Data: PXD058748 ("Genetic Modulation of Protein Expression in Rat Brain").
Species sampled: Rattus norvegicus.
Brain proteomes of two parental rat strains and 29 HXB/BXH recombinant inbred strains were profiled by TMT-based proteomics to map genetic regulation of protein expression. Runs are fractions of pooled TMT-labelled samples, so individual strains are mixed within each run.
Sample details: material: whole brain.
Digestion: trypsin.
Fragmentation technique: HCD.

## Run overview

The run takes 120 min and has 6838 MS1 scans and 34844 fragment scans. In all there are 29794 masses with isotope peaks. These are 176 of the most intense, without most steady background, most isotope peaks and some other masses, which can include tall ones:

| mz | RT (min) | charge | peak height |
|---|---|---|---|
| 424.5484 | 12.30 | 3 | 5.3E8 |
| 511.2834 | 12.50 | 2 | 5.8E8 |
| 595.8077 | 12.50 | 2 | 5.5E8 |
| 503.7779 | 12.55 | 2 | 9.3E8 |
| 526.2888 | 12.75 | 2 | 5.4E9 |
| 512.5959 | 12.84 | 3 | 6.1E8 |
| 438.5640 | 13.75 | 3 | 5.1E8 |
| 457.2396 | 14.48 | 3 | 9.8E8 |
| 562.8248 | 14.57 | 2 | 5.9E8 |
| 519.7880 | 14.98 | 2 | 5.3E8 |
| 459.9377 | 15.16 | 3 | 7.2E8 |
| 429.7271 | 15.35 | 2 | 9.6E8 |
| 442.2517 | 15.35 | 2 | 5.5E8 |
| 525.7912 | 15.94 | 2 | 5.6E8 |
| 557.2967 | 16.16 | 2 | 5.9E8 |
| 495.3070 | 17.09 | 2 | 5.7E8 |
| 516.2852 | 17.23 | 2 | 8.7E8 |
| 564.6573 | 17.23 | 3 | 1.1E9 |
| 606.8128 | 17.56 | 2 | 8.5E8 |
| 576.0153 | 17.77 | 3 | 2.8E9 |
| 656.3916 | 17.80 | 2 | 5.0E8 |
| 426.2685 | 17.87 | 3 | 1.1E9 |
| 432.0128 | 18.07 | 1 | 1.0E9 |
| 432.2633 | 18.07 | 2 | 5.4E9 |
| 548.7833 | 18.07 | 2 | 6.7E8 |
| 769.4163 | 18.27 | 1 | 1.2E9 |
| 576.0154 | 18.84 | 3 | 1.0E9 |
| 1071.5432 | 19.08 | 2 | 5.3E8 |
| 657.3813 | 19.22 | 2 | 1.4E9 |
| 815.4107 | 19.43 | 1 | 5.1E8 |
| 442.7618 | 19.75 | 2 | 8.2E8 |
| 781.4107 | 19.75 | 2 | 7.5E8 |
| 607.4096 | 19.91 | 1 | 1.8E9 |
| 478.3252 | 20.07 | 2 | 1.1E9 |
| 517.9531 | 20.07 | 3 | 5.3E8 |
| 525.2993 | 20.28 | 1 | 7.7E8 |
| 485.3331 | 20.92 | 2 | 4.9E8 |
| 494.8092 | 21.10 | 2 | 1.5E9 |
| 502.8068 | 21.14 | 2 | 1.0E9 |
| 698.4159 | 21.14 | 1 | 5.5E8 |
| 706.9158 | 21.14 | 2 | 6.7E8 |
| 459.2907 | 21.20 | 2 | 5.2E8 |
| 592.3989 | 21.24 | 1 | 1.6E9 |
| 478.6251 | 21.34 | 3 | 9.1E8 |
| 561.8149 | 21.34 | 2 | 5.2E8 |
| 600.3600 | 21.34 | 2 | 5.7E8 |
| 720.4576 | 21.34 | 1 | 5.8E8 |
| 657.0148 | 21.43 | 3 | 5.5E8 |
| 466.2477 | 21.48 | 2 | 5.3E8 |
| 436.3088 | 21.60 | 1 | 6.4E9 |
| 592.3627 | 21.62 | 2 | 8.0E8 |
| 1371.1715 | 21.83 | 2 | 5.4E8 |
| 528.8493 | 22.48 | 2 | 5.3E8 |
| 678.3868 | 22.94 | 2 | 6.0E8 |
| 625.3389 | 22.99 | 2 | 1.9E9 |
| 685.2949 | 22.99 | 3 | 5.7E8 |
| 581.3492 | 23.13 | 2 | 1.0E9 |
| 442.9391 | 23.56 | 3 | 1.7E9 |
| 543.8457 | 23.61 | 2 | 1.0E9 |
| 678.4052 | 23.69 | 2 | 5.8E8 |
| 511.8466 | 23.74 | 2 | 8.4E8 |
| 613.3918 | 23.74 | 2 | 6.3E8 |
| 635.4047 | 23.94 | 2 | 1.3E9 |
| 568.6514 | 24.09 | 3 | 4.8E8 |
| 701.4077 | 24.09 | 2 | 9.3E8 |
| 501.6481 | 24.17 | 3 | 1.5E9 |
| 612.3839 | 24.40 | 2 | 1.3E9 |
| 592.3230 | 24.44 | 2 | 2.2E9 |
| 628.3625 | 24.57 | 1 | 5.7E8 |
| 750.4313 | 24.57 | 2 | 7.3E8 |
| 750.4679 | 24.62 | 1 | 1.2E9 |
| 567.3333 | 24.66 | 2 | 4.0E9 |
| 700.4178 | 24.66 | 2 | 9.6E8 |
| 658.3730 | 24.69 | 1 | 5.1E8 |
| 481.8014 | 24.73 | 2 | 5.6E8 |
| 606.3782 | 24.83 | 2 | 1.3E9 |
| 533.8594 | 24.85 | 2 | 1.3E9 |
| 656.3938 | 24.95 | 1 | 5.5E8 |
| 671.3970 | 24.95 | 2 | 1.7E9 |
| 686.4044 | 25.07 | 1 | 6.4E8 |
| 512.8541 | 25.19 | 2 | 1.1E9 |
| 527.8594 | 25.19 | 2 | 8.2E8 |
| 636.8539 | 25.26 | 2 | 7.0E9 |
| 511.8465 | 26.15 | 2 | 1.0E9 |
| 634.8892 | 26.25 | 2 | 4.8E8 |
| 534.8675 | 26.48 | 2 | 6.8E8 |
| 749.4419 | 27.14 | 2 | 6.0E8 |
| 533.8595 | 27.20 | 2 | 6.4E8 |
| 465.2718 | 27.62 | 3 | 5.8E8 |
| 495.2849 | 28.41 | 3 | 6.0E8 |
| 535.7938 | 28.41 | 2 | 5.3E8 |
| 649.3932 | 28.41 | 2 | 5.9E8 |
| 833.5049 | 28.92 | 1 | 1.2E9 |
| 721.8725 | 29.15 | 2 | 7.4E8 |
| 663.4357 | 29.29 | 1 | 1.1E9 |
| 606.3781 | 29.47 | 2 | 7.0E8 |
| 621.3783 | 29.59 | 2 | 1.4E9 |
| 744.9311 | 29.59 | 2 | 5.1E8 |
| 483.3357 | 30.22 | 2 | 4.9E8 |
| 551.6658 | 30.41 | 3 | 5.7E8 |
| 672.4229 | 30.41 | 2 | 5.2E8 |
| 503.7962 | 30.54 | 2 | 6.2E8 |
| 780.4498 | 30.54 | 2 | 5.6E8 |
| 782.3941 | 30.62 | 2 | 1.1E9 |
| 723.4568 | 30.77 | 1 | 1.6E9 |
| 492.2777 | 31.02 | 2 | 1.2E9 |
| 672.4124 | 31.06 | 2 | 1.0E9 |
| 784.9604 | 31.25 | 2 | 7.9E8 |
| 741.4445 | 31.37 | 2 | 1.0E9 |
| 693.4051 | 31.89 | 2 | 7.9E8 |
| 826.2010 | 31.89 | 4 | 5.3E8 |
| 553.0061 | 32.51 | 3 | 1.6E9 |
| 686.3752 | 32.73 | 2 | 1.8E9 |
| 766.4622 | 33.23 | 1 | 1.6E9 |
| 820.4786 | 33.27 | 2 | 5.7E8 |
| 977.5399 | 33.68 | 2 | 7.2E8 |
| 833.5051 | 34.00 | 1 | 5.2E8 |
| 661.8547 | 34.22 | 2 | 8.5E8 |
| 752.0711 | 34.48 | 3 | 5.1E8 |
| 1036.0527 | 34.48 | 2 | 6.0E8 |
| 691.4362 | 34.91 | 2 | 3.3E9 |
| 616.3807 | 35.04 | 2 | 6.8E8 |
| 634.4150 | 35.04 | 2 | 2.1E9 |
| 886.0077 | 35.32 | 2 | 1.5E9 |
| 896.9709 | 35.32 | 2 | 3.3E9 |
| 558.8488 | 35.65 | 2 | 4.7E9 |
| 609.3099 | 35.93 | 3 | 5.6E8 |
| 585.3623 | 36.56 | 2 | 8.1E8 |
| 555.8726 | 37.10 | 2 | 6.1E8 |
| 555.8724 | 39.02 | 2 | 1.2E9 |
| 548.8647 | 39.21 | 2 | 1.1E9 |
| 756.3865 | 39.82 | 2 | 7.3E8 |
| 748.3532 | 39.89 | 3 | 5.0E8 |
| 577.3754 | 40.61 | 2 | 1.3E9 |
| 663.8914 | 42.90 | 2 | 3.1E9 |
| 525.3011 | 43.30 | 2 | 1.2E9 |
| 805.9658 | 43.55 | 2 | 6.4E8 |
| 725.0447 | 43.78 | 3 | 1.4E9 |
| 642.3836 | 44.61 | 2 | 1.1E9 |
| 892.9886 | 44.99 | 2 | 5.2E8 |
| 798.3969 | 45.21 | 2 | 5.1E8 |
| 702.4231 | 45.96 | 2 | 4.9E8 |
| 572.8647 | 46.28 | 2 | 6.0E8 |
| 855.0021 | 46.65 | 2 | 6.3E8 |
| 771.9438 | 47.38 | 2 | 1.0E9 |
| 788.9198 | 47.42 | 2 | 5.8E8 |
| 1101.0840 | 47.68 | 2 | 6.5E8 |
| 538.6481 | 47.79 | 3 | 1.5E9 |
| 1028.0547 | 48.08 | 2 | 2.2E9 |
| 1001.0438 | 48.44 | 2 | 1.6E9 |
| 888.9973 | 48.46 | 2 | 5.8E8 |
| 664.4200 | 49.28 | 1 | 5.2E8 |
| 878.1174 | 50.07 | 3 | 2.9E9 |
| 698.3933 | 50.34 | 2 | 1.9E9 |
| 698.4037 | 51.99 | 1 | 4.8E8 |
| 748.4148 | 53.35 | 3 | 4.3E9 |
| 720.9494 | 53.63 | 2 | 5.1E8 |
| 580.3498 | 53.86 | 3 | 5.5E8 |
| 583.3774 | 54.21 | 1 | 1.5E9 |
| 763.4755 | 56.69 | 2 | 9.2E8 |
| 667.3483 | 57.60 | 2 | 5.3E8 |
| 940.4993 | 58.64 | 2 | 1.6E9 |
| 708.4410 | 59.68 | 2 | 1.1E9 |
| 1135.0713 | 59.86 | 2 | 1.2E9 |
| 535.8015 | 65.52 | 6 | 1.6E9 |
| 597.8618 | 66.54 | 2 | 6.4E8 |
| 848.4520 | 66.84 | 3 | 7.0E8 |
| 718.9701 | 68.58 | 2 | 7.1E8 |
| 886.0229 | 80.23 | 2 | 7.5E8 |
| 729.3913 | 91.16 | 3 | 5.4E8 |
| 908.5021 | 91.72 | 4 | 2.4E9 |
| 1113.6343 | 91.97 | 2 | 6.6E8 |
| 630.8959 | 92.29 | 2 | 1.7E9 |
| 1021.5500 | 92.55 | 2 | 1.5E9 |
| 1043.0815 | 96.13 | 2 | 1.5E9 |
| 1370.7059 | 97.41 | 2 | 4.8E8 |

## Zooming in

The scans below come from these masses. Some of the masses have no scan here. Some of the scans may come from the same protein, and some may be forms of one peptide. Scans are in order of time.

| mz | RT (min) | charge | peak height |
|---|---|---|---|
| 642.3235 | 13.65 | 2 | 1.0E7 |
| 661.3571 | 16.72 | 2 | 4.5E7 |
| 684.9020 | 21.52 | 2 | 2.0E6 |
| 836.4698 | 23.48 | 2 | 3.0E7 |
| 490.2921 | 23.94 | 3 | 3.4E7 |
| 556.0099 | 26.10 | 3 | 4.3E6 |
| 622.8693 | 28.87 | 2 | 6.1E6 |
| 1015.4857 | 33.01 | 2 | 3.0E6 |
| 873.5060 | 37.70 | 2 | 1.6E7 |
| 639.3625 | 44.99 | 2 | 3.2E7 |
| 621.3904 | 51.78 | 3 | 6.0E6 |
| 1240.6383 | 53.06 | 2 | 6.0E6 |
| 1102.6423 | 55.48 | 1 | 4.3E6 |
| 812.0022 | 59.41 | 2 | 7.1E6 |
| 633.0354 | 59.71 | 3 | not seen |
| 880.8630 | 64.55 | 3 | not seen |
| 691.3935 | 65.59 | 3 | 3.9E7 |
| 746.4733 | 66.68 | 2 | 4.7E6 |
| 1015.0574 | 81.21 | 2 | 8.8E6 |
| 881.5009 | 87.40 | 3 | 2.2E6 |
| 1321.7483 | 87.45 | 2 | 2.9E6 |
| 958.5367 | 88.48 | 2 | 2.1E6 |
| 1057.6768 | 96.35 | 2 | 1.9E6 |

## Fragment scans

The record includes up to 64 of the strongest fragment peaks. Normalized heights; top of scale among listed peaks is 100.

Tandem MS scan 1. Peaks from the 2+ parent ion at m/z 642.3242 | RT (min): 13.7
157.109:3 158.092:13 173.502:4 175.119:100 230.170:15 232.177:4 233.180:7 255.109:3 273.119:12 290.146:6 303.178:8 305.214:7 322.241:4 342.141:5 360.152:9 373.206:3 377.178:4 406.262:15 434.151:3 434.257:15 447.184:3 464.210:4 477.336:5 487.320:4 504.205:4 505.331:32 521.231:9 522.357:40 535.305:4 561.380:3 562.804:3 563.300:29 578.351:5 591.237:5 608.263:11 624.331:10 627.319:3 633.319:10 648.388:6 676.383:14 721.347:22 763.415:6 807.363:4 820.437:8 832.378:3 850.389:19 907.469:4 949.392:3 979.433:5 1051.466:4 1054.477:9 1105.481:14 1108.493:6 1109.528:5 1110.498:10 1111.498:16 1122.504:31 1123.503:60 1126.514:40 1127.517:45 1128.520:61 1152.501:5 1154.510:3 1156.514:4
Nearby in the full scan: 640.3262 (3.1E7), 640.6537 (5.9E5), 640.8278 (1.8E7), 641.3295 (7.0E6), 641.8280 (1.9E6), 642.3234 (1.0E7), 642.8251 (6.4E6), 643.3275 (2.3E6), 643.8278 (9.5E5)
Labelled peaks: 175.119: y1; 290.146: y2; 377.178: y3; 464.210: y4; 521.231: y5; 608.263: y6; 721.347: y7; 850.389: y8; 434.257: b1; 563.300: b2; 676.383: b3; 763.415: b4; 820.437: b5; 907.469: b6; 1109.528: b8; 157.109: y1-H2O; 158.092: y1-NH3; 273.119: y2-NH3; 360.152: y3-NH3; 447.184: y4-NH3; 504.205: y5-NH3; 591.237: y6-NH3; 832.378: y8-H2O; 406.262: a1; 535.305: a2; 648.388: a3; 633.319: prec-H2O++; 305.214: cleaved tag
Likeliest peptide: (tmtpro)-EEISGSSDR (confidence 99%)

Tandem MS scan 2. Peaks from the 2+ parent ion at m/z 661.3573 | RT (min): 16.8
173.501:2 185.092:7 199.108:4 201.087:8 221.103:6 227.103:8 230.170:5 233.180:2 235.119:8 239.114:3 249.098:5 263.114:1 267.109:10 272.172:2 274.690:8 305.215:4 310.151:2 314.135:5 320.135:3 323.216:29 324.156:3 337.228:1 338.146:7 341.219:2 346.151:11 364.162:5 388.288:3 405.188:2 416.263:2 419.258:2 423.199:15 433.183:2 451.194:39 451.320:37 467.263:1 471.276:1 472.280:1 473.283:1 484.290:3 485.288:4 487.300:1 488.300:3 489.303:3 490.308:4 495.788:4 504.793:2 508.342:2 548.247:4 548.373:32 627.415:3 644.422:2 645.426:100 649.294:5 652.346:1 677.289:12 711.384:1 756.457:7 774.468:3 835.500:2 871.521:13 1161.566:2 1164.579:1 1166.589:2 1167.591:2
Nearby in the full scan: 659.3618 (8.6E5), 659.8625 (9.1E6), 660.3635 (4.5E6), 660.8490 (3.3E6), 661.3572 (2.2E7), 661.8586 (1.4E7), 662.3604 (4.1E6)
Labelled peaks: 451.320: y1; 548.373: y2; 645.426: y3; 774.468: y4; 871.521: y5; 504.793: y6++; 185.092: b2; 314.135: b3; 451.194: b4; 548.247: b5; 677.289: b6; 627.415: y3-H2O; 756.457: y4-H2O; 495.788: y6-H2O++; 433.183: b4-H2O; 423.199: a4; 649.294: a6; 652.346: prec-H2O++; 199.108: internal-PE-CO; 201.087: internal-AE; 227.103: internal-PE; 235.119: internal-HP; 239.114: internal-EH-CO; 249.098: internal-EH-H2O; 267.109: internal-EH; 320.135: internal-AEH-H2O; 324.156: internal-PEP; 338.146: internal-AEH; 346.151: internal-EHP-H2O; 364.162: internal-EHP; 305.215: cleaved tag
Likeliest peptide: (ac)-AAEHPEPPK(tmtpro) (confidence 99%)

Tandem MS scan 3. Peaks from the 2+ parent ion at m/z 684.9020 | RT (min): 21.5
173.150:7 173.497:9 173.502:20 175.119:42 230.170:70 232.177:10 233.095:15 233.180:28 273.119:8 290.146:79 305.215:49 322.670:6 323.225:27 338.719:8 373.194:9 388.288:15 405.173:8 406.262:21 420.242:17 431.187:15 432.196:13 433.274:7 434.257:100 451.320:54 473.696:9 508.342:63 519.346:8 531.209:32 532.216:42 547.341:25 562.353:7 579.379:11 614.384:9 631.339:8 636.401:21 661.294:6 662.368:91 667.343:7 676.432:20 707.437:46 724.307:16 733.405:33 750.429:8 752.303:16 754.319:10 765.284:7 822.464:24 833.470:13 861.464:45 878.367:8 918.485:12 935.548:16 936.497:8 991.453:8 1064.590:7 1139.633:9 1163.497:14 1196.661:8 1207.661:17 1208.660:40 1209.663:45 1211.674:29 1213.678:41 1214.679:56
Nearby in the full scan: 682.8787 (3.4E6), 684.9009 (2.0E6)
Labelled peaks: 451.320: y1; 508.342: y2; 636.401: y3; 707.437: y4; 822.464: y5; 935.548: y6; 434.257: b1; 547.341: b2; 662.368: b3; 733.405: b4; 861.464: b5; 918.485: b6; 406.262: a1; 519.346: a2; 833.470: a5; 305.215: cleaved tag
Likeliest peptide: (tmtpro)-EIDAQGK(tmtpro) (confidence 99%)

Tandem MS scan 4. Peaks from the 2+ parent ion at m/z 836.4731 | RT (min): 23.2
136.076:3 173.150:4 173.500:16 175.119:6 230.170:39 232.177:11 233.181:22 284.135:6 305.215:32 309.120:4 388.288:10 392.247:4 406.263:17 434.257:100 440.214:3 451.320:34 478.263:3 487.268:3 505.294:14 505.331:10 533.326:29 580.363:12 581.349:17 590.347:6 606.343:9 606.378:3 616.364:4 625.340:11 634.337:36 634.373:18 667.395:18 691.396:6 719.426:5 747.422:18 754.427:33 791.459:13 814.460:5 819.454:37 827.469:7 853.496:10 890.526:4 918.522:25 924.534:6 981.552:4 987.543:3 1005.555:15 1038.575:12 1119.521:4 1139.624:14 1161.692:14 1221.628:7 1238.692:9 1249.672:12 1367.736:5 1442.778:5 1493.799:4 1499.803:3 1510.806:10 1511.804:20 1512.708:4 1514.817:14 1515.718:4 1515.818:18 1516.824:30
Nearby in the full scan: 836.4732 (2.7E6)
Labelled peaks: 451.320: y1; 580.363: y2; 667.395: y3; 754.427: y4; 853.496: y5; 924.534: y6; 981.552: y7; 1038.575: y8; 1139.624: y9; 1238.692: y10; 434.257: b1; 533.326: b2; 634.373: b3; 691.396: b4; 819.454: b6; 918.522: b7; 1005.555: b8; 1221.628: b10; 616.364: b3-H2O; 987.543: b8-H2O; 406.263: a1; 505.331: a2; 606.378: a3; 791.459: a6; 890.526: a7; 827.469: prec-H2O++; 305.215: cleaved tag
Likeliest peptide: (tmtpro)-EVTGGAVSSEK(tmtpro) (confidence 99%)

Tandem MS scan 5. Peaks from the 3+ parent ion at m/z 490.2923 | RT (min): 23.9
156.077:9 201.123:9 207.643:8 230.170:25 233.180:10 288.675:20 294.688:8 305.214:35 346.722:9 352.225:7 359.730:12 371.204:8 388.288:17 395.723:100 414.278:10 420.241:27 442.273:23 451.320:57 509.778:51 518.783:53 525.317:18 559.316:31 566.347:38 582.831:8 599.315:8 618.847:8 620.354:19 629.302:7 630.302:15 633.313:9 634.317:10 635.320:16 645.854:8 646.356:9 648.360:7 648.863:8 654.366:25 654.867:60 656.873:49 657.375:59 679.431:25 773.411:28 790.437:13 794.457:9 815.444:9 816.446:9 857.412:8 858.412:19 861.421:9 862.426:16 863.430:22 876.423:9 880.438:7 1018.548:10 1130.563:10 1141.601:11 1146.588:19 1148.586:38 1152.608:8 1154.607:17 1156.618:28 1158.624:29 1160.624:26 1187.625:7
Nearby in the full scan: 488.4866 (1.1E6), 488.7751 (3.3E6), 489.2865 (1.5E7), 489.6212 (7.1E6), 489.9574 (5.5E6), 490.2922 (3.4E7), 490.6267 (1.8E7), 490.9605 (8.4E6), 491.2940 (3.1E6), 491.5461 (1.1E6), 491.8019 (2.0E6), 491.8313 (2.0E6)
Labelled peaks: 451.320: y1; 566.347: y2; 679.431: y3; 794.457: y4; 525.317: y6++; 420.241: b1; 288.675: b2++; 790.437: b4; 395.723: b4++; 1018.548: b6; 509.778: b6++; 559.316: b2-NH3; 773.411: b4-NH3; 371.204: internal-RVD; 305.214: cleaved tag
Likeliest peptide: (tmtpro)-DRVDLDK(tmtpro) (confidence 99%)

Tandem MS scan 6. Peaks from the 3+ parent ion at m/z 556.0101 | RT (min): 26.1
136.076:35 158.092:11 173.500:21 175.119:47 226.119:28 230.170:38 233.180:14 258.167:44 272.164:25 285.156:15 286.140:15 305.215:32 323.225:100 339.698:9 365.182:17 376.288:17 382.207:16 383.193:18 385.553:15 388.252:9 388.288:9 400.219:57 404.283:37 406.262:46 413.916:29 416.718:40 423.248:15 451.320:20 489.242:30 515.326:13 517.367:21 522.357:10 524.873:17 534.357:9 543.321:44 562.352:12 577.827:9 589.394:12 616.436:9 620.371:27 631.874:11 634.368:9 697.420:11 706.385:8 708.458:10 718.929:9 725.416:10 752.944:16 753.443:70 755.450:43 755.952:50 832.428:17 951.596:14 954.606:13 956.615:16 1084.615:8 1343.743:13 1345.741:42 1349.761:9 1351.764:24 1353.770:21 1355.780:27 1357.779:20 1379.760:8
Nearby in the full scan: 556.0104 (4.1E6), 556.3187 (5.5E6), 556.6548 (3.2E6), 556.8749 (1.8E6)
Labelled peaks: 175.119: y1; 489.242: y4; 631.874: y8++; 404.283: b1; 517.367: b2; 616.436: b3; 524.873: b4++; 589.394: b5++; 158.092: y1-NH3; 376.288: a1; 305.215: cleaved tag
Likeliest peptide: (tmtpro)-VLVK(tmtpro)EQGER (confidence 90%)

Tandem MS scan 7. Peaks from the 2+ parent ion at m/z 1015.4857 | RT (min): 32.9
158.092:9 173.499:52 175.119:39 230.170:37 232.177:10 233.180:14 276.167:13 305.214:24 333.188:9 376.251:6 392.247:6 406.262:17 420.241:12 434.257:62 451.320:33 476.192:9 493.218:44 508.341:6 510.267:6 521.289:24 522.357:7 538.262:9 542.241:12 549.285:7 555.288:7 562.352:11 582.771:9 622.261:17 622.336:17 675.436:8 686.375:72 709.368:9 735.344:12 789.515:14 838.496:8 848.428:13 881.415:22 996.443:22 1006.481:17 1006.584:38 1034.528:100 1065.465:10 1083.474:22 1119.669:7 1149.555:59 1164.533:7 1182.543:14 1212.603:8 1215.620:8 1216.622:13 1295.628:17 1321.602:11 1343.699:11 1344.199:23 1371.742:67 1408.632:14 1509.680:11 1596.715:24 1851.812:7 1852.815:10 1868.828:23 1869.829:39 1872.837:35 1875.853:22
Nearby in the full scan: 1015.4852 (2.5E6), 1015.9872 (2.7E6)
Labelled peaks: 175.119: y1; 333.188: y3; 493.218: y4; 622.261: y5; 735.344: y6; 848.428: y7; 1034.528: y9; 1149.555: y10; 1321.602: y12; 1408.632: y13; 1509.680: y14; 1596.715: y15; 434.257: b1; 521.289: b2; 622.336: b3; 709.368: b4; 881.415: b6; 996.443: b7; 1083.474: b8; 1182.543: b9; 1295.628: b10; 158.092: y1-NH3; 476.192: y4-NH3; 1065.465: b8-H2O; 1164.533: b9-H2O; 406.262: a1; 1006.481: prec-H2O++; 305.214: cleaved tag
Likeliest peptide: (tmtpro)-ESTSGDDSVLIEC(cam)SAR (confidence 99%)

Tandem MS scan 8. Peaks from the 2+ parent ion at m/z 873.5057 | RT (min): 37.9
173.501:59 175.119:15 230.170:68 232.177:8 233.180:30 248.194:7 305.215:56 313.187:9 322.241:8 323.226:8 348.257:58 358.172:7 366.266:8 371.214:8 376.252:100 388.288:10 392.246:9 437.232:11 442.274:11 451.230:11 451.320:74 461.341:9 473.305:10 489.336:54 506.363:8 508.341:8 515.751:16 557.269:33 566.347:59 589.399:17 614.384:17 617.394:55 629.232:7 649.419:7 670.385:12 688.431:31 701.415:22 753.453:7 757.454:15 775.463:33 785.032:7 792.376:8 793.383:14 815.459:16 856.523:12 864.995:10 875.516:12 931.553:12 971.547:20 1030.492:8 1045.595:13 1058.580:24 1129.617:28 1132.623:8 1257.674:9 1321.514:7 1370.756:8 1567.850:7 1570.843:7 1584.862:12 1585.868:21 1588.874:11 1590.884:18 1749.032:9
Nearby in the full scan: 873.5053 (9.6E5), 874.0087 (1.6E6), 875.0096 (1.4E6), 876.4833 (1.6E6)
Labelled peaks: 451.320: y1; 614.384: y2; 701.415: y3; 815.459: y4; 971.547: y6; 1058.580: y7; 1129.617: y8; 1257.674: y9; 1370.756: y10; 376.252: b1; 489.336: b2; 617.394: b3; 688.431: b4; 775.463: b5; 931.553: b7; 1045.595: b8; 1132.623: b9; 757.454: b5-H2O; 856.523: b6-H2O; 348.257: a1; 461.341: a2; 589.399: a3; 864.995: prec-NH3++; 313.187: internal-LQA; 358.172: internal-SVGN; 305.215: cleaved tag
Likeliest peptide: (tmtpro)-ALQASVGNSYK(tmtpro) (confidence 99%)

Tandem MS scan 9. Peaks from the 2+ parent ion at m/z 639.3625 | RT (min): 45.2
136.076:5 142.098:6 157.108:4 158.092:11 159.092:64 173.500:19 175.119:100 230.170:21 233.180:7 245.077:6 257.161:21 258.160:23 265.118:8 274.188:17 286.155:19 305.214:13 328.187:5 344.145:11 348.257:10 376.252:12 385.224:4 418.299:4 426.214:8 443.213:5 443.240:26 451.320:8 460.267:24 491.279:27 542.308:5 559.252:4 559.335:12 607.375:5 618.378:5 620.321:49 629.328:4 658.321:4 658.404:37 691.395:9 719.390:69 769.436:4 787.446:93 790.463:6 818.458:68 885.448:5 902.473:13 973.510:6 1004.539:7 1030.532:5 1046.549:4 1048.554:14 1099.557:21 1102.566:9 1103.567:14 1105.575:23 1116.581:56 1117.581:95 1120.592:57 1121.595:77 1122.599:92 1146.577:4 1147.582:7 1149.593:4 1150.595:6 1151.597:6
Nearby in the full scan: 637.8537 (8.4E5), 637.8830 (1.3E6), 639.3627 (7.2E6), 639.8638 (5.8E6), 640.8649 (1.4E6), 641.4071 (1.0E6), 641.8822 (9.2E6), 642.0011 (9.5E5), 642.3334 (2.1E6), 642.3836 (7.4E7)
Labelled peaks: 175.119: y1; 274.188: y2; 460.267: y3; 559.335: y4; 658.404: y5; 787.446: y6; 902.473: y7; 376.252: b1; 491.279: b2; 620.321: b3; 719.390: b4; 818.458: b5; 1004.539: b6; 157.108: y1-H2O; 158.092: y1-NH3; 257.161: y2-NH3; 443.240: y3-NH3; 542.308: y4-NH3; 769.436: y6-H2O; 385.224: y6-H2O++; 885.448: y7-NH3; 348.257: a1; 691.395: a4; 790.463: a5; 245.077: internal-DE; 258.160: internal-VW-CO; 286.155: internal-VW; 328.187: internal-EVV; 344.145: internal-DEV; 443.213: internal-DEVV; 159.092: imm. W; 305.214: cleaved tag
Likeliest peptide: (tmtpro)-ADEVVWVR (confidence 99%)

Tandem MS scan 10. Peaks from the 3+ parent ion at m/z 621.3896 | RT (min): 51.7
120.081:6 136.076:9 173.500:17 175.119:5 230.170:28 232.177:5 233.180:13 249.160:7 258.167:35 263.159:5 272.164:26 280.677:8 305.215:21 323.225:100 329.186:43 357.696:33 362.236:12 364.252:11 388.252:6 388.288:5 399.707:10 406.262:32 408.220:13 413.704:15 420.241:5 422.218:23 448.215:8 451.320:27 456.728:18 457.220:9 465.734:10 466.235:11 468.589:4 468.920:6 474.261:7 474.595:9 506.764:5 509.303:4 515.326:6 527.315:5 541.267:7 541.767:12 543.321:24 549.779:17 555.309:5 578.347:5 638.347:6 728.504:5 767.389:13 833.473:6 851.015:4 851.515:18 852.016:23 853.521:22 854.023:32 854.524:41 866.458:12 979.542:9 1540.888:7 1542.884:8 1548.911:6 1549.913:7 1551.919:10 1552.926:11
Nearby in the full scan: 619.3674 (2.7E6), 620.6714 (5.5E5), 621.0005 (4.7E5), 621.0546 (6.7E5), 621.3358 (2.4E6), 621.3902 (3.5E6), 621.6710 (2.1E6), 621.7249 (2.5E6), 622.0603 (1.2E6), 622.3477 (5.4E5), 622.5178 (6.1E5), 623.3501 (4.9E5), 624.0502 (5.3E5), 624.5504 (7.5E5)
Labelled peaks: 451.320: y1; 362.236: b1; 509.303: b2; 638.347: b3; 767.389: b4; 866.458: b5; 979.542: b6; 120.081: imm. F; 305.215: cleaved tag
Likeliest peptide: (tmtpro)-GFEEVIK(tmtpro)K(tmtpro) (confidence 90%)

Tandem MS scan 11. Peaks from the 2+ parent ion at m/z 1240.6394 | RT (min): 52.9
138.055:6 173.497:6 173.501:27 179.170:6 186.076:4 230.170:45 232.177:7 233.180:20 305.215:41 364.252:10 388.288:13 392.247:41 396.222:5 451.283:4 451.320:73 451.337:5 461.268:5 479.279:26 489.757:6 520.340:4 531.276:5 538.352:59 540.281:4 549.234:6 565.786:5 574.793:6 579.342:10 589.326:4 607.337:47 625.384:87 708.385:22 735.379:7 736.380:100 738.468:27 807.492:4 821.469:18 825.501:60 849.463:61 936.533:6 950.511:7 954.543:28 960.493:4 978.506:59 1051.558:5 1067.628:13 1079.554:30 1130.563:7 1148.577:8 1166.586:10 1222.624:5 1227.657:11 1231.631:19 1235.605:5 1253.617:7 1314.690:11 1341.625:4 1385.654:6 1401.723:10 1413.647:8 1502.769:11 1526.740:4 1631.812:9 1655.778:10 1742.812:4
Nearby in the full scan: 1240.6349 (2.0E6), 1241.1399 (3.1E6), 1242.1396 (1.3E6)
Labelled peaks: 451.320: y1; 538.352: y2; 625.384: y3; 738.468: y4; 825.501: y5; 954.543: y6; 1067.628: y7; 1227.657: y8; 1314.690: y9; 1401.723: y10; 1502.769: y11; 1631.812: y12; 392.247: b1; 479.279: b2; 607.337: b3; 736.380: b4; 849.463: b5; 978.506: b6; 1079.554: b7; 1166.586: b8; 1253.617: b9; 1413.647: b10; 1526.740: b11; 1655.778: b12; 1742.812: b13; 520.340: y2-H2O; 807.492: y5-H2O; 936.533: y6-H2O; 461.268: b2-H2O; 589.326: b3-H2O; 960.493: b6-H2O; 1148.577: b8-H2O; 1235.605: b9-H2O; 364.252: a1; 451.283: a2; 579.342: a3; 708.385: a4; 821.469: a5; 950.511: a6; 1051.558: a7; 1385.654: a10; 1231.631: prec-H2O++; 305.215: cleaved tag
Likeliest peptide: (tmtpro)-SSQEIETSSC(cam)LESLSSK(tmtpro) (confidence 99%)

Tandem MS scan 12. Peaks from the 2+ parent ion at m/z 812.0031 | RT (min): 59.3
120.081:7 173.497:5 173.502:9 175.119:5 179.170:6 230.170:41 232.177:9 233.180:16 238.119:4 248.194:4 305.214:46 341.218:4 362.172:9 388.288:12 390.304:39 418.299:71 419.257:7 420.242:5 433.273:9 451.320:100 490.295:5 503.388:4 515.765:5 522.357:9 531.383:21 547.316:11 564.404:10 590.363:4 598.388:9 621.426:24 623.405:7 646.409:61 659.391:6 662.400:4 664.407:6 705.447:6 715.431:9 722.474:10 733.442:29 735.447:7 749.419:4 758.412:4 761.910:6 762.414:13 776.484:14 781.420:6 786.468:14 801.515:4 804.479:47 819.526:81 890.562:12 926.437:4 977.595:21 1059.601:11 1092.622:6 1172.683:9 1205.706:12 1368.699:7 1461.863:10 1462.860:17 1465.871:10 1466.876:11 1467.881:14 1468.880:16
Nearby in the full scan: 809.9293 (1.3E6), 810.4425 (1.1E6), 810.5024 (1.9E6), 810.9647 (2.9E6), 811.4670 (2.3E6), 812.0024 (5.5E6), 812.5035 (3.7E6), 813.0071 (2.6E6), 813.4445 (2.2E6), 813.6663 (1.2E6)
Labelled peaks: 451.320: y1; 564.404: y2; 621.426: y3; 722.474: y4; 819.526: y5; 890.562: y6; 977.595: y7; 1092.622: y8; 1205.706: y9; 418.299: b1; 531.383: b2; 646.409: b3; 733.442: b4; 804.479: b5; 1059.601: b8; 1172.683: b9; 705.447: y4-NH3; 801.515: y5-H2O; 715.431: b4-H2O; 786.468: b5-H2O; 390.304: a1; 503.388: a2; 776.484: a5; 305.214: cleaved tag
Likeliest peptide: (tmtpro)-ILDSAPTGIK(tmtpro) (confidence 99%)

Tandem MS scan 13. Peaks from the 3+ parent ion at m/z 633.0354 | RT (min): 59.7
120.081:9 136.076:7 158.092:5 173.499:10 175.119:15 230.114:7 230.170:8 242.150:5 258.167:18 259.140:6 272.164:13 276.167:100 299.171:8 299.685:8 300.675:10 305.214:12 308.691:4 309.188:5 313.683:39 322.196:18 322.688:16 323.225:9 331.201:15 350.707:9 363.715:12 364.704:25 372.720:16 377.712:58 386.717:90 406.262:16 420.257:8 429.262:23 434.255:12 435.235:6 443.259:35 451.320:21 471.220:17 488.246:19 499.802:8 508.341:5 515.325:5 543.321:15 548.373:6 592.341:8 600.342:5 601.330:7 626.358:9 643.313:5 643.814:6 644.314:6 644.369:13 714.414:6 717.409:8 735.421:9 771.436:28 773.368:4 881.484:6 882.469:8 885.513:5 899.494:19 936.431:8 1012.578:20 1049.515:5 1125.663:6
Labelled peaks: 175.119: y1; 276.167: y2; 488.246: y4; 601.330: y5; 714.414: y6; 771.436: y7; 899.494: y8; 1012.578: y9; 1125.663: y10; 406.262: b1; 543.321: b2; 272.164: b2++; 644.369: b3; 322.688: b3++; 386.717: b4++; 885.513: b5; 443.259: b5++; 499.802: b6++; 592.341: b8++; 158.092: y1-NH3; 259.140: y2-NH3; 471.220: y4-NH3; 881.484: y8-H2O; 882.469: y8-NH3; 626.358: b3-H2O; 313.683: b3-H2O++; 377.712: b4-H2O++; 434.255: b5-H2O++; 515.325: a2; 230.114: internal-TQ; 242.150: internal-QI; 299.171: internal-LQG; 305.214: cleaved tag
Likeliest peptide: (tmtpro)-THTQILQGLIPDTR (confidence 99%)

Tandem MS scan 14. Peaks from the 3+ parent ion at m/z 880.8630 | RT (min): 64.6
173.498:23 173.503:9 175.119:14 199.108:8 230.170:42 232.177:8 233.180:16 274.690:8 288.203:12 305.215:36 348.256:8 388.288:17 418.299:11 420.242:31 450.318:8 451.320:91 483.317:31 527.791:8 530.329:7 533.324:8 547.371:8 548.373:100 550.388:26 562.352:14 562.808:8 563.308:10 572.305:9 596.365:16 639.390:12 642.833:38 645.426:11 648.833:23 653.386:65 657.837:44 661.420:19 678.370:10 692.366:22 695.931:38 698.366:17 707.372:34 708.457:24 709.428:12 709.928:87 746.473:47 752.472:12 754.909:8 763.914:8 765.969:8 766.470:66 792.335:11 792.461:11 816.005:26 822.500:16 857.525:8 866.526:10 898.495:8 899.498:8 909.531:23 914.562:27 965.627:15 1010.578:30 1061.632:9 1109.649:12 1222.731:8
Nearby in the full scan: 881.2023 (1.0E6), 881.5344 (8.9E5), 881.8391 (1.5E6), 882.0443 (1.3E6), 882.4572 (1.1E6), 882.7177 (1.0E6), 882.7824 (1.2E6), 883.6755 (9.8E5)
Labelled peaks: 451.320: y1; 550.388: y2; 708.457: y4; 822.500: y5; 909.531: y6; 1010.578: y7; 1109.649: y8; 1222.731: y9; 420.242: b1; 533.324: b2; 965.627: b3; 483.317: b3++; 596.365: b5++; 653.386: b6++; 709.928: b7++; 766.470: b8++; 816.005: b9++; 866.526: b10++; 857.525: b10-H2O++; 305.215: cleaved tag
Likeliest peptide: (tmtpro)-DLK(tmtpro)PENILVTSNGTVK(tmtpro) (confidence 99%)

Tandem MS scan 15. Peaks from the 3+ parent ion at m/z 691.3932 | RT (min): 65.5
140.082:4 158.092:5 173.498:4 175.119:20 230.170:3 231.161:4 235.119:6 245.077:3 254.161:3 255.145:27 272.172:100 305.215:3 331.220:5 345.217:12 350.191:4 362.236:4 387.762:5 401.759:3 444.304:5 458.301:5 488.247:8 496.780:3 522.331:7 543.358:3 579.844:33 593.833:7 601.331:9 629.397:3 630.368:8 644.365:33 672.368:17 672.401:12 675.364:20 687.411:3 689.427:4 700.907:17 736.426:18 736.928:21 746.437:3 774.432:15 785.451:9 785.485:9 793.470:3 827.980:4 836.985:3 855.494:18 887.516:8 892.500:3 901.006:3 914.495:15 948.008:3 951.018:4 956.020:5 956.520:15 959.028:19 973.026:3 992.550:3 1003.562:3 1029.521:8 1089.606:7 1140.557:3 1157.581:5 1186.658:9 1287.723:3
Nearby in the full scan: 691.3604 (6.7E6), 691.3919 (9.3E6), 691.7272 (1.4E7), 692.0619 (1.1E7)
Labelled peaks: 175.119: y1; 272.172: y2; 488.247: y4; 601.331: y5; 672.368: y6; 785.451: y7; 914.495: y8; 1029.521: y9; 1157.581: y10; 231.161: b1++; 689.427: b3; 345.217: b3++; 401.759: b4++; 458.301: b5++; 522.331: b6++; 579.844: b7++; 1287.723: b8; 644.365: b8++; 700.907: b9++; 736.426: b10++; 901.006: b13++; 158.092: y1-NH3; 254.161: y2-H2O; 255.145: y2-NH3; 1140.557: y10-NH3; 543.358: b2-NH3; 672.401: b3-NH3; 785.485: b4-NH3; 892.500: b13-NH3++; 245.077: internal-DE; 305.215: cleaved tag; 736.928: b10++ M+1
Likeliest peptide: (tmtpro)-RVELLQDELALSEPR (confidence 99%)

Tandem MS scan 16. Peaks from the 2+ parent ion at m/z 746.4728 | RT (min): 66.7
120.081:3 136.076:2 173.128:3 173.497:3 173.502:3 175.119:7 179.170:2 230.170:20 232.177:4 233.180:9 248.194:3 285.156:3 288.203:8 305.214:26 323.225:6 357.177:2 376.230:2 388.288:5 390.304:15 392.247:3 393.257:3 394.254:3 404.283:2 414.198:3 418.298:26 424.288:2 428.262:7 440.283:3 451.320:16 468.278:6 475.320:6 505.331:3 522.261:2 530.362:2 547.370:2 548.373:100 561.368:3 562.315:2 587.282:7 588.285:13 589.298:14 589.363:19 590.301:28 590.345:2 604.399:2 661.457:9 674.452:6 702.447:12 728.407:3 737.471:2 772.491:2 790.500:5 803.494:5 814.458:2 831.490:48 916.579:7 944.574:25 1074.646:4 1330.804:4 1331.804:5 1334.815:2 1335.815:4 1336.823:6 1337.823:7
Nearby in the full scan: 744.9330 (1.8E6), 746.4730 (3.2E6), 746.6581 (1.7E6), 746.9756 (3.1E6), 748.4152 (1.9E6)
Labelled peaks: 451.320: y1; 548.373: y2; 661.457: y3; 790.500: y4; 1074.646: y7; 418.298: b1; 475.320: b2; 589.363: b3; 702.447: b4; 831.490: b5; 944.574: b6; 530.362: y2-H2O; 772.491: y4-H2O; 814.458: b5-NH3; 390.304: a1; 561.368: a3; 674.452: a4; 803.494: a5; 916.579: a6; 737.471: prec-H2O++; 285.156: internal-GNI; 357.177: internal-NIE; 414.198: internal-GNIE; 305.214: cleaved tag
Likeliest peptide: (tmtpro)-IGNIEIPK(tmtpro) (confidence 99%)

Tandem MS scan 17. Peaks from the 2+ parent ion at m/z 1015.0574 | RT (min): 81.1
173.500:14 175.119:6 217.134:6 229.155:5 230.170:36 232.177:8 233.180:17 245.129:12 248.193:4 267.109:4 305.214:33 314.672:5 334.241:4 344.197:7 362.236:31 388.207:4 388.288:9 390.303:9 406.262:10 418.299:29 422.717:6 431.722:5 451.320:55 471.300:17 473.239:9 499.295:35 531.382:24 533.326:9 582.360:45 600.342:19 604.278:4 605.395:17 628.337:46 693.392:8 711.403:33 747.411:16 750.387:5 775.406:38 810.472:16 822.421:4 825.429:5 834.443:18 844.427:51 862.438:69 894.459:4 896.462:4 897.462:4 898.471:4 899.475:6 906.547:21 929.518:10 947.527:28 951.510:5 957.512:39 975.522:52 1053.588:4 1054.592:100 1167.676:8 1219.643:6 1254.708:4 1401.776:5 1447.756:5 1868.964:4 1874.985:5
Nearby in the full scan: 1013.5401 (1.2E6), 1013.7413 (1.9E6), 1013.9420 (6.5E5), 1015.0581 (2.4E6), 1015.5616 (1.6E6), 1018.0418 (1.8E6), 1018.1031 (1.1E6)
Labelled peaks: 451.320: y1; 582.360: y2; 711.403: y3; 810.472: y4; 1054.592: y6; 1167.676: y7; 1254.708: y8; 1401.776: y9; 834.443: y11++; 362.236: b1; 499.295: b2; 628.337: b3; 775.406: b4; 862.438: b5; 975.522: b6; 1219.643: b8; 1447.756: b10; 693.392: y3-H2O; 844.427: b5-H2O; 957.512: b6-H2O; 334.241: a1; 471.300: a2; 600.342: a3; 747.411: a4; 947.527: a6; 217.134: internal-PF-CO; 245.129: internal-PF; 267.109: internal-HE; 344.197: internal-PFV; 473.239: internal-PFVE; 604.278: internal-PFVEM; 305.214: cleaved tag
Likeliest peptide: (tmtpro)-GHEFSIPFVEMK(tmtpro) (confidence 99%)

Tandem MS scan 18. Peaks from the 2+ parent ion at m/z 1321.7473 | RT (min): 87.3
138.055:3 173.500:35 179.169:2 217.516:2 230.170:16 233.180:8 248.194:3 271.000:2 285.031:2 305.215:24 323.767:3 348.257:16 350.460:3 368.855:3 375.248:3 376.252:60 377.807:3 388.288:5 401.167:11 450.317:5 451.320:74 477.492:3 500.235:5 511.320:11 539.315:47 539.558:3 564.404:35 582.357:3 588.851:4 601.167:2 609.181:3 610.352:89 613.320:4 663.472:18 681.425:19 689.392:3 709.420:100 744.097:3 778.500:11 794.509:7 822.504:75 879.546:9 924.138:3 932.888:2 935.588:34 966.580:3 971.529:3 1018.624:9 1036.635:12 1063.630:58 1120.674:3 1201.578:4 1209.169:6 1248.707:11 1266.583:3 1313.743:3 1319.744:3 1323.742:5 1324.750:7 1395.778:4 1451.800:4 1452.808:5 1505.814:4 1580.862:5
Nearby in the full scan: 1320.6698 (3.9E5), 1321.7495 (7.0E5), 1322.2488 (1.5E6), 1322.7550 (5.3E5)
Labelled peaks: 451.320: y1; 564.404: y2; 663.472: y3; 778.500: y4; 879.546: y5; 966.580: y6; 1063.630: y7; 1248.707: y9; 1319.744: y10; 1505.814: y12; 376.252: b1; 539.315: b2; 610.352: b3; 709.420: b4; 822.504: b5; 935.588: b6; 1036.635: b7; 1323.742: b10; 1451.800: b12; 1018.624: b7-H2O; 348.257: a1; 511.320: a2; 582.357: a3; 681.425: a4; 794.509: a5; 401.167: internal-PSTD; 500.235: internal-PSTDV; 613.320: internal-PSTDVL; 305.215: cleaved tag; 1324.750: b10 M+1; 1452.808: b12 M+1
Likeliest peptide: (tmtpro)-AYAVLLTTGEAGQPSTDVLK(tmtpro) (confidence 99%)

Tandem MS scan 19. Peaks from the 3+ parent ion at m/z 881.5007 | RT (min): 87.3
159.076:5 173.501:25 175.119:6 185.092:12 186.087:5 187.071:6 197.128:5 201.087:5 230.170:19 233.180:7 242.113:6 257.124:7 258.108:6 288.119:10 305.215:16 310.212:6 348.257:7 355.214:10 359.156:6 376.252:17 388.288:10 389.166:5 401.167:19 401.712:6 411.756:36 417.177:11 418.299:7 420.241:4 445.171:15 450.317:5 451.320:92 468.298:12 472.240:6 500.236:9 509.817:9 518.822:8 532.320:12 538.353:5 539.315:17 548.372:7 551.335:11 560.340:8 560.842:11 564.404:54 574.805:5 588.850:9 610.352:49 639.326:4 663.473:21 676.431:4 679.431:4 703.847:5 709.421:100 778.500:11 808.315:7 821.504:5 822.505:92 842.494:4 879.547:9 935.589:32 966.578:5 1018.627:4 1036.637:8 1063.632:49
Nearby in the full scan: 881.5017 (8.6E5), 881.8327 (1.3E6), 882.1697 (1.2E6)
The same neutral mass as scan 18, at another charge and at about the same time. The peaks in common include that scan's b7, y1, y2, y3, y4, y5, y6 and y7.
Labelled peaks: 451.320: y1; 564.404: y2; 663.473: y3; 778.500: y4; 879.547: y5; 966.578: y6; 1063.632: y7; 532.320: y7++; 376.252: b1; 539.315: b2; 610.352: b3; 709.421: b4; 822.505: b5; 935.589: b6; 1036.637: b7; 1018.627: b7-H2O; 348.257: a1; 159.076: internal-TG; 185.092: internal-PS; 186.087: internal-GQ; 187.071: internal-GE; 201.087: internal-EA; 257.124: internal-AGQ; 258.108: internal-GEA; 288.119: internal-TGE; 359.156: internal-TGEA; 389.166: internal-TTGE; 401.167: internal-PSTD; 500.236: internal-PSTDV; 305.215: cleaved tag
Likeliest peptide: (tmtpro)-AYAVLLTTGEAGQPSTDVLK(tmtpro) (confidence 99%)

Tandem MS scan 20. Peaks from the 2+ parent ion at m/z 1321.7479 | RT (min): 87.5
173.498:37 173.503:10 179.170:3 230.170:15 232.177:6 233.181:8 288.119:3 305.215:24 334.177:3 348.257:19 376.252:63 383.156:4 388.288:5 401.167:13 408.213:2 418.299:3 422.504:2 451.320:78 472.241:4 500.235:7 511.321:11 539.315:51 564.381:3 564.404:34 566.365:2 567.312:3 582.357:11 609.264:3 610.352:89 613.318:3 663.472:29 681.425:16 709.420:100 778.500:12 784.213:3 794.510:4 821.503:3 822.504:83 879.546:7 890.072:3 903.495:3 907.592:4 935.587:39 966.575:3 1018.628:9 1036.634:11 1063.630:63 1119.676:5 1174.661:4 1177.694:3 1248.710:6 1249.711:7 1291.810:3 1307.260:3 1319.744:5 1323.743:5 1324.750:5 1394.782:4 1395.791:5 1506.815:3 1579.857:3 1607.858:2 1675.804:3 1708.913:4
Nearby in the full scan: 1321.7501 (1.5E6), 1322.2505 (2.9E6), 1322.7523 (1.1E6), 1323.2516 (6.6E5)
Same neutral mass as scan 19, at another charge and at about the same time. Recurring here: scan 19's b7, y1, y2, y3, y4, y5, y6 and y7.
Labelled peaks: 451.320: y1; 564.404: y2; 663.472: y3; 778.500: y4; 879.546: y5; 966.575: y6; 1063.630: y7; 1248.710: y9; 1319.744: y10; 376.252: b1; 539.315: b2; 610.352: b3; 709.420: b4; 822.504: b5; 935.587: b6; 1036.634: b7; 1323.743: b10; 1394.782: b11; 1579.857: b13; 1174.661: y8-NH3; 1018.628: b7-H2O; 1119.676: b8-H2O; 348.257: a1; 511.321: a2; 582.357: a3; 681.425: a4; 794.510: a5; 907.592: a6; 288.119: internal-TGE; 334.177: internal-YAV; 401.167: internal-PSTD; 500.235: internal-PSTDV; 613.318: internal-PSTDVL; 305.215: cleaved tag; 1249.711: y9 M+1; 1324.750: b10 M+1; 1395.791: b11 M+1
Likeliest peptide: (tmtpro)-AYAVLLTTGEAGQPSTDVLK(tmtpro) (confidence 99%)

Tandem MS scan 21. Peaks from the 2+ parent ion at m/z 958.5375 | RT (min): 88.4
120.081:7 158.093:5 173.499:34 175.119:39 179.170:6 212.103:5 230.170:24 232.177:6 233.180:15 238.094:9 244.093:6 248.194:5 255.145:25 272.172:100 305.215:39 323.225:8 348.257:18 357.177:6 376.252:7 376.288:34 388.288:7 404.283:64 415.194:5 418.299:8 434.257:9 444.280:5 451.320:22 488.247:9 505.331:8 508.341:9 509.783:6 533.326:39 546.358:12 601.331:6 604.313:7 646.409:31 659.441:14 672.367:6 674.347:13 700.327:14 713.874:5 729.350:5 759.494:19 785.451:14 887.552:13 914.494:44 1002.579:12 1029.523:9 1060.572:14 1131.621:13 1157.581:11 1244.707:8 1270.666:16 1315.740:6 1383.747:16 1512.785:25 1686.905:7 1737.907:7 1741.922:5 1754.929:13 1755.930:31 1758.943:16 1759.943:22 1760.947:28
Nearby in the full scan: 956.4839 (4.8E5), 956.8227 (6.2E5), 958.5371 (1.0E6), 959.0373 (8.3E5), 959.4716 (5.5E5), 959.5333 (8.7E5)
Relative to scan 15, this peptide measures about 156.10 Da lighter. Shared peaks include scan 15's y2, y4, y5, y6, y7, y8, y9 and y10. Moved by the same mass: scan 15's b3 to 533.326 (b2 here), b8 to 1131.621 (b7 here).
Labelled peaks: 175.119: y1; 272.172: y2; 488.247: y4; 601.331: y5; 672.367: y6; 785.451: y7; 914.494: y8; 1029.523: y9; 1157.581: y10; 1270.666: y11; 1383.747: y12; 1512.785: y13; 404.283: b1; 533.326: b2; 646.409: b3; 759.494: b4; 887.552: b5; 1002.579: b6; 1131.621: b7; 1244.707: b8; 1315.740: b9; 158.093: y1-NH3; 255.145: y2-NH3; 376.288: a1; 505.331: a2; 244.093: internal-QD; 357.177: internal-LQD; 305.215: cleaved tag
Likeliest peptide: (tmtpro)-VELLQDELALSEPR (confidence 99%)

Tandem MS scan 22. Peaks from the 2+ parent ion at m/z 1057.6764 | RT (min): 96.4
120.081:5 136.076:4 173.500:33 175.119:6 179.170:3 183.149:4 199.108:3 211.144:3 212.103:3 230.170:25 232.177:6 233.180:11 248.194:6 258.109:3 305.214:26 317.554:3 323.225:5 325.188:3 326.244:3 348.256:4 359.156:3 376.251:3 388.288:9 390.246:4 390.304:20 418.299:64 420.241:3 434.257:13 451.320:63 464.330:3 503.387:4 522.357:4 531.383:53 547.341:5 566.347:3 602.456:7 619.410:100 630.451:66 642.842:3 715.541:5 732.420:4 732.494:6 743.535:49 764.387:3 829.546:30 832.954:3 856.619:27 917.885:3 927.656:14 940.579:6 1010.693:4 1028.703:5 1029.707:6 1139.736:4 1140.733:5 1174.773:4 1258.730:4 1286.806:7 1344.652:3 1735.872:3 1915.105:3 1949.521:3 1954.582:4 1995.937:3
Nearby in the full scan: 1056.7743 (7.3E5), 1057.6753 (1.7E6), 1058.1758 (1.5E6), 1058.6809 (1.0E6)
Labelled peaks: 451.320: y1; 522.357: y2; 619.410: y3; 732.494: y4; 829.546: y5; 1258.730: y9; 418.299: b1; 531.383: b2; 630.451: b3; 743.535: b4; 856.619: b5; 927.656: b6; 1028.703: b7; 940.579: y6-NH3; 1010.693: b7-H2O; 1139.736: b8-H2O; 390.304: a1; 503.387: a2; 602.456: a3; 715.541: a4; 183.149: internal-PL-CO; 211.144: internal-PL; 258.109: internal-EQ; 326.244: internal-LVI; 359.156: internal-TEQ; 305.214: cleaved tag; 1029.707: b7 M+1; 1140.733: b8-H2O M+1
Likeliest peptide: (tmtpro)-LLVILATEQPLPAK(tmtpro) (confidence 99%)

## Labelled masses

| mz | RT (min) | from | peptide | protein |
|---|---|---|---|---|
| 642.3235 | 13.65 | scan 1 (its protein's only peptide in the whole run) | (tmtpro)-EEISGSSDR | Bltp1 (rests on one peptide) |
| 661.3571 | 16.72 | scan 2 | (ac)-AAEHPEPPK(tmtpro) | Sf3b2 |
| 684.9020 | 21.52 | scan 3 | (tmtpro)-EIDAQGK(tmtpro) | Tomm70 |
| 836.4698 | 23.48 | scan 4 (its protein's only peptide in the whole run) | (tmtpro)-EVTGGAVSSEK(tmtpro) | Cog2 (rests on one peptide) |
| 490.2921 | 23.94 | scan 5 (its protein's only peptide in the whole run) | (tmtpro)-DRVDLDK(tmtpro) | Cd48 (rests on one peptide) |
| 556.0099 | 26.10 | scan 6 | (tmtpro)-VLVK(tmtpro)EQGER | Coro1b |
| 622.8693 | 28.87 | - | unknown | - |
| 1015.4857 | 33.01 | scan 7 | (tmtpro)-ESTSGDDSVLIEC(cam)SAR | Hspa14 |
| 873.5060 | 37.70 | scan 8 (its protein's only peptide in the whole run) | (tmtpro)-ALQASVGNSYK(tmtpro) | Lamp1 (rests on one peptide) |
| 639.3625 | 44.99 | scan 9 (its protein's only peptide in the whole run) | (tmtpro)-ADEVVWVR | Dars1 (rests on one peptide) |
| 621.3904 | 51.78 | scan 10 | (tmtpro)-GFEEVIK(tmtpro)K(tmtpro) | Tomm70 |
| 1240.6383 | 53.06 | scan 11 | (tmtpro)-SSQEIETSSC(cam)LESLSSK(tmtpro) | Sipa1l1 |
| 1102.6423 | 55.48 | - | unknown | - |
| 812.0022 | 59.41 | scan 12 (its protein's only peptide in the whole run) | (tmtpro)-ILDSAPTGIK(tmtpro) | Mib1 (rests on one peptide) |
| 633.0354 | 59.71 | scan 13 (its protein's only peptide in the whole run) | (tmtpro)-THTQILQGLIPDTR | Tnxb (rests on one peptide) |
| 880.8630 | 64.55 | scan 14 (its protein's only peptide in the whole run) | (tmtpro)-DLK(tmtpro)PENILVTSNGTVK(tmtpro) | Cdk4 (rests on one peptide) |
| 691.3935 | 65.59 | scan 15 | (tmtpro)-RVELLQDELALSEPR | Ppp1r21 |
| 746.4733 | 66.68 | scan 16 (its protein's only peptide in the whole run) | (tmtpro)-IGNIEIPK(tmtpro) | Guf1 (rests on one peptide) |
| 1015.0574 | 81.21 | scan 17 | (tmtpro)-GHEFSIPFVEMK(tmtpro) | Tnr |
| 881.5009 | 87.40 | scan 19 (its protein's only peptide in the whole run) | (tmtpro)-AYAVLLTTGEAGQPSTDVLK(tmtpro) | Ptprj (rests on one peptide) |
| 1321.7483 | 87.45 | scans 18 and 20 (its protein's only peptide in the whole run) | (tmtpro)-AYAVLLTTGEAGQPSTDVLK(tmtpro) | Ptprj (rests on one peptide) |
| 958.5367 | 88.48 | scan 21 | (tmtpro)-VELLQDELALSEPR | Ppp1r21 |
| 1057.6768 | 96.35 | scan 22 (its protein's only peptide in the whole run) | (tmtpro)-LLVILATEQPLPAK(tmtpro) | Sil1 (rests on one peptide) |

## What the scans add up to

- Scans 3 and 10: 2 peptides of Mitochondrial import receptor subunit TOM70 (Tomm70, Q75Q39). These scans cover residues 322-328 and 466-473 of its 610 residues.
- Scans 15 and 21: 2 peptides of Protein phosphatase 1 regulatory subunit 21 (Ppp1r21, F1LYZ8). These scans cover residues 72-86 of its 780 residues.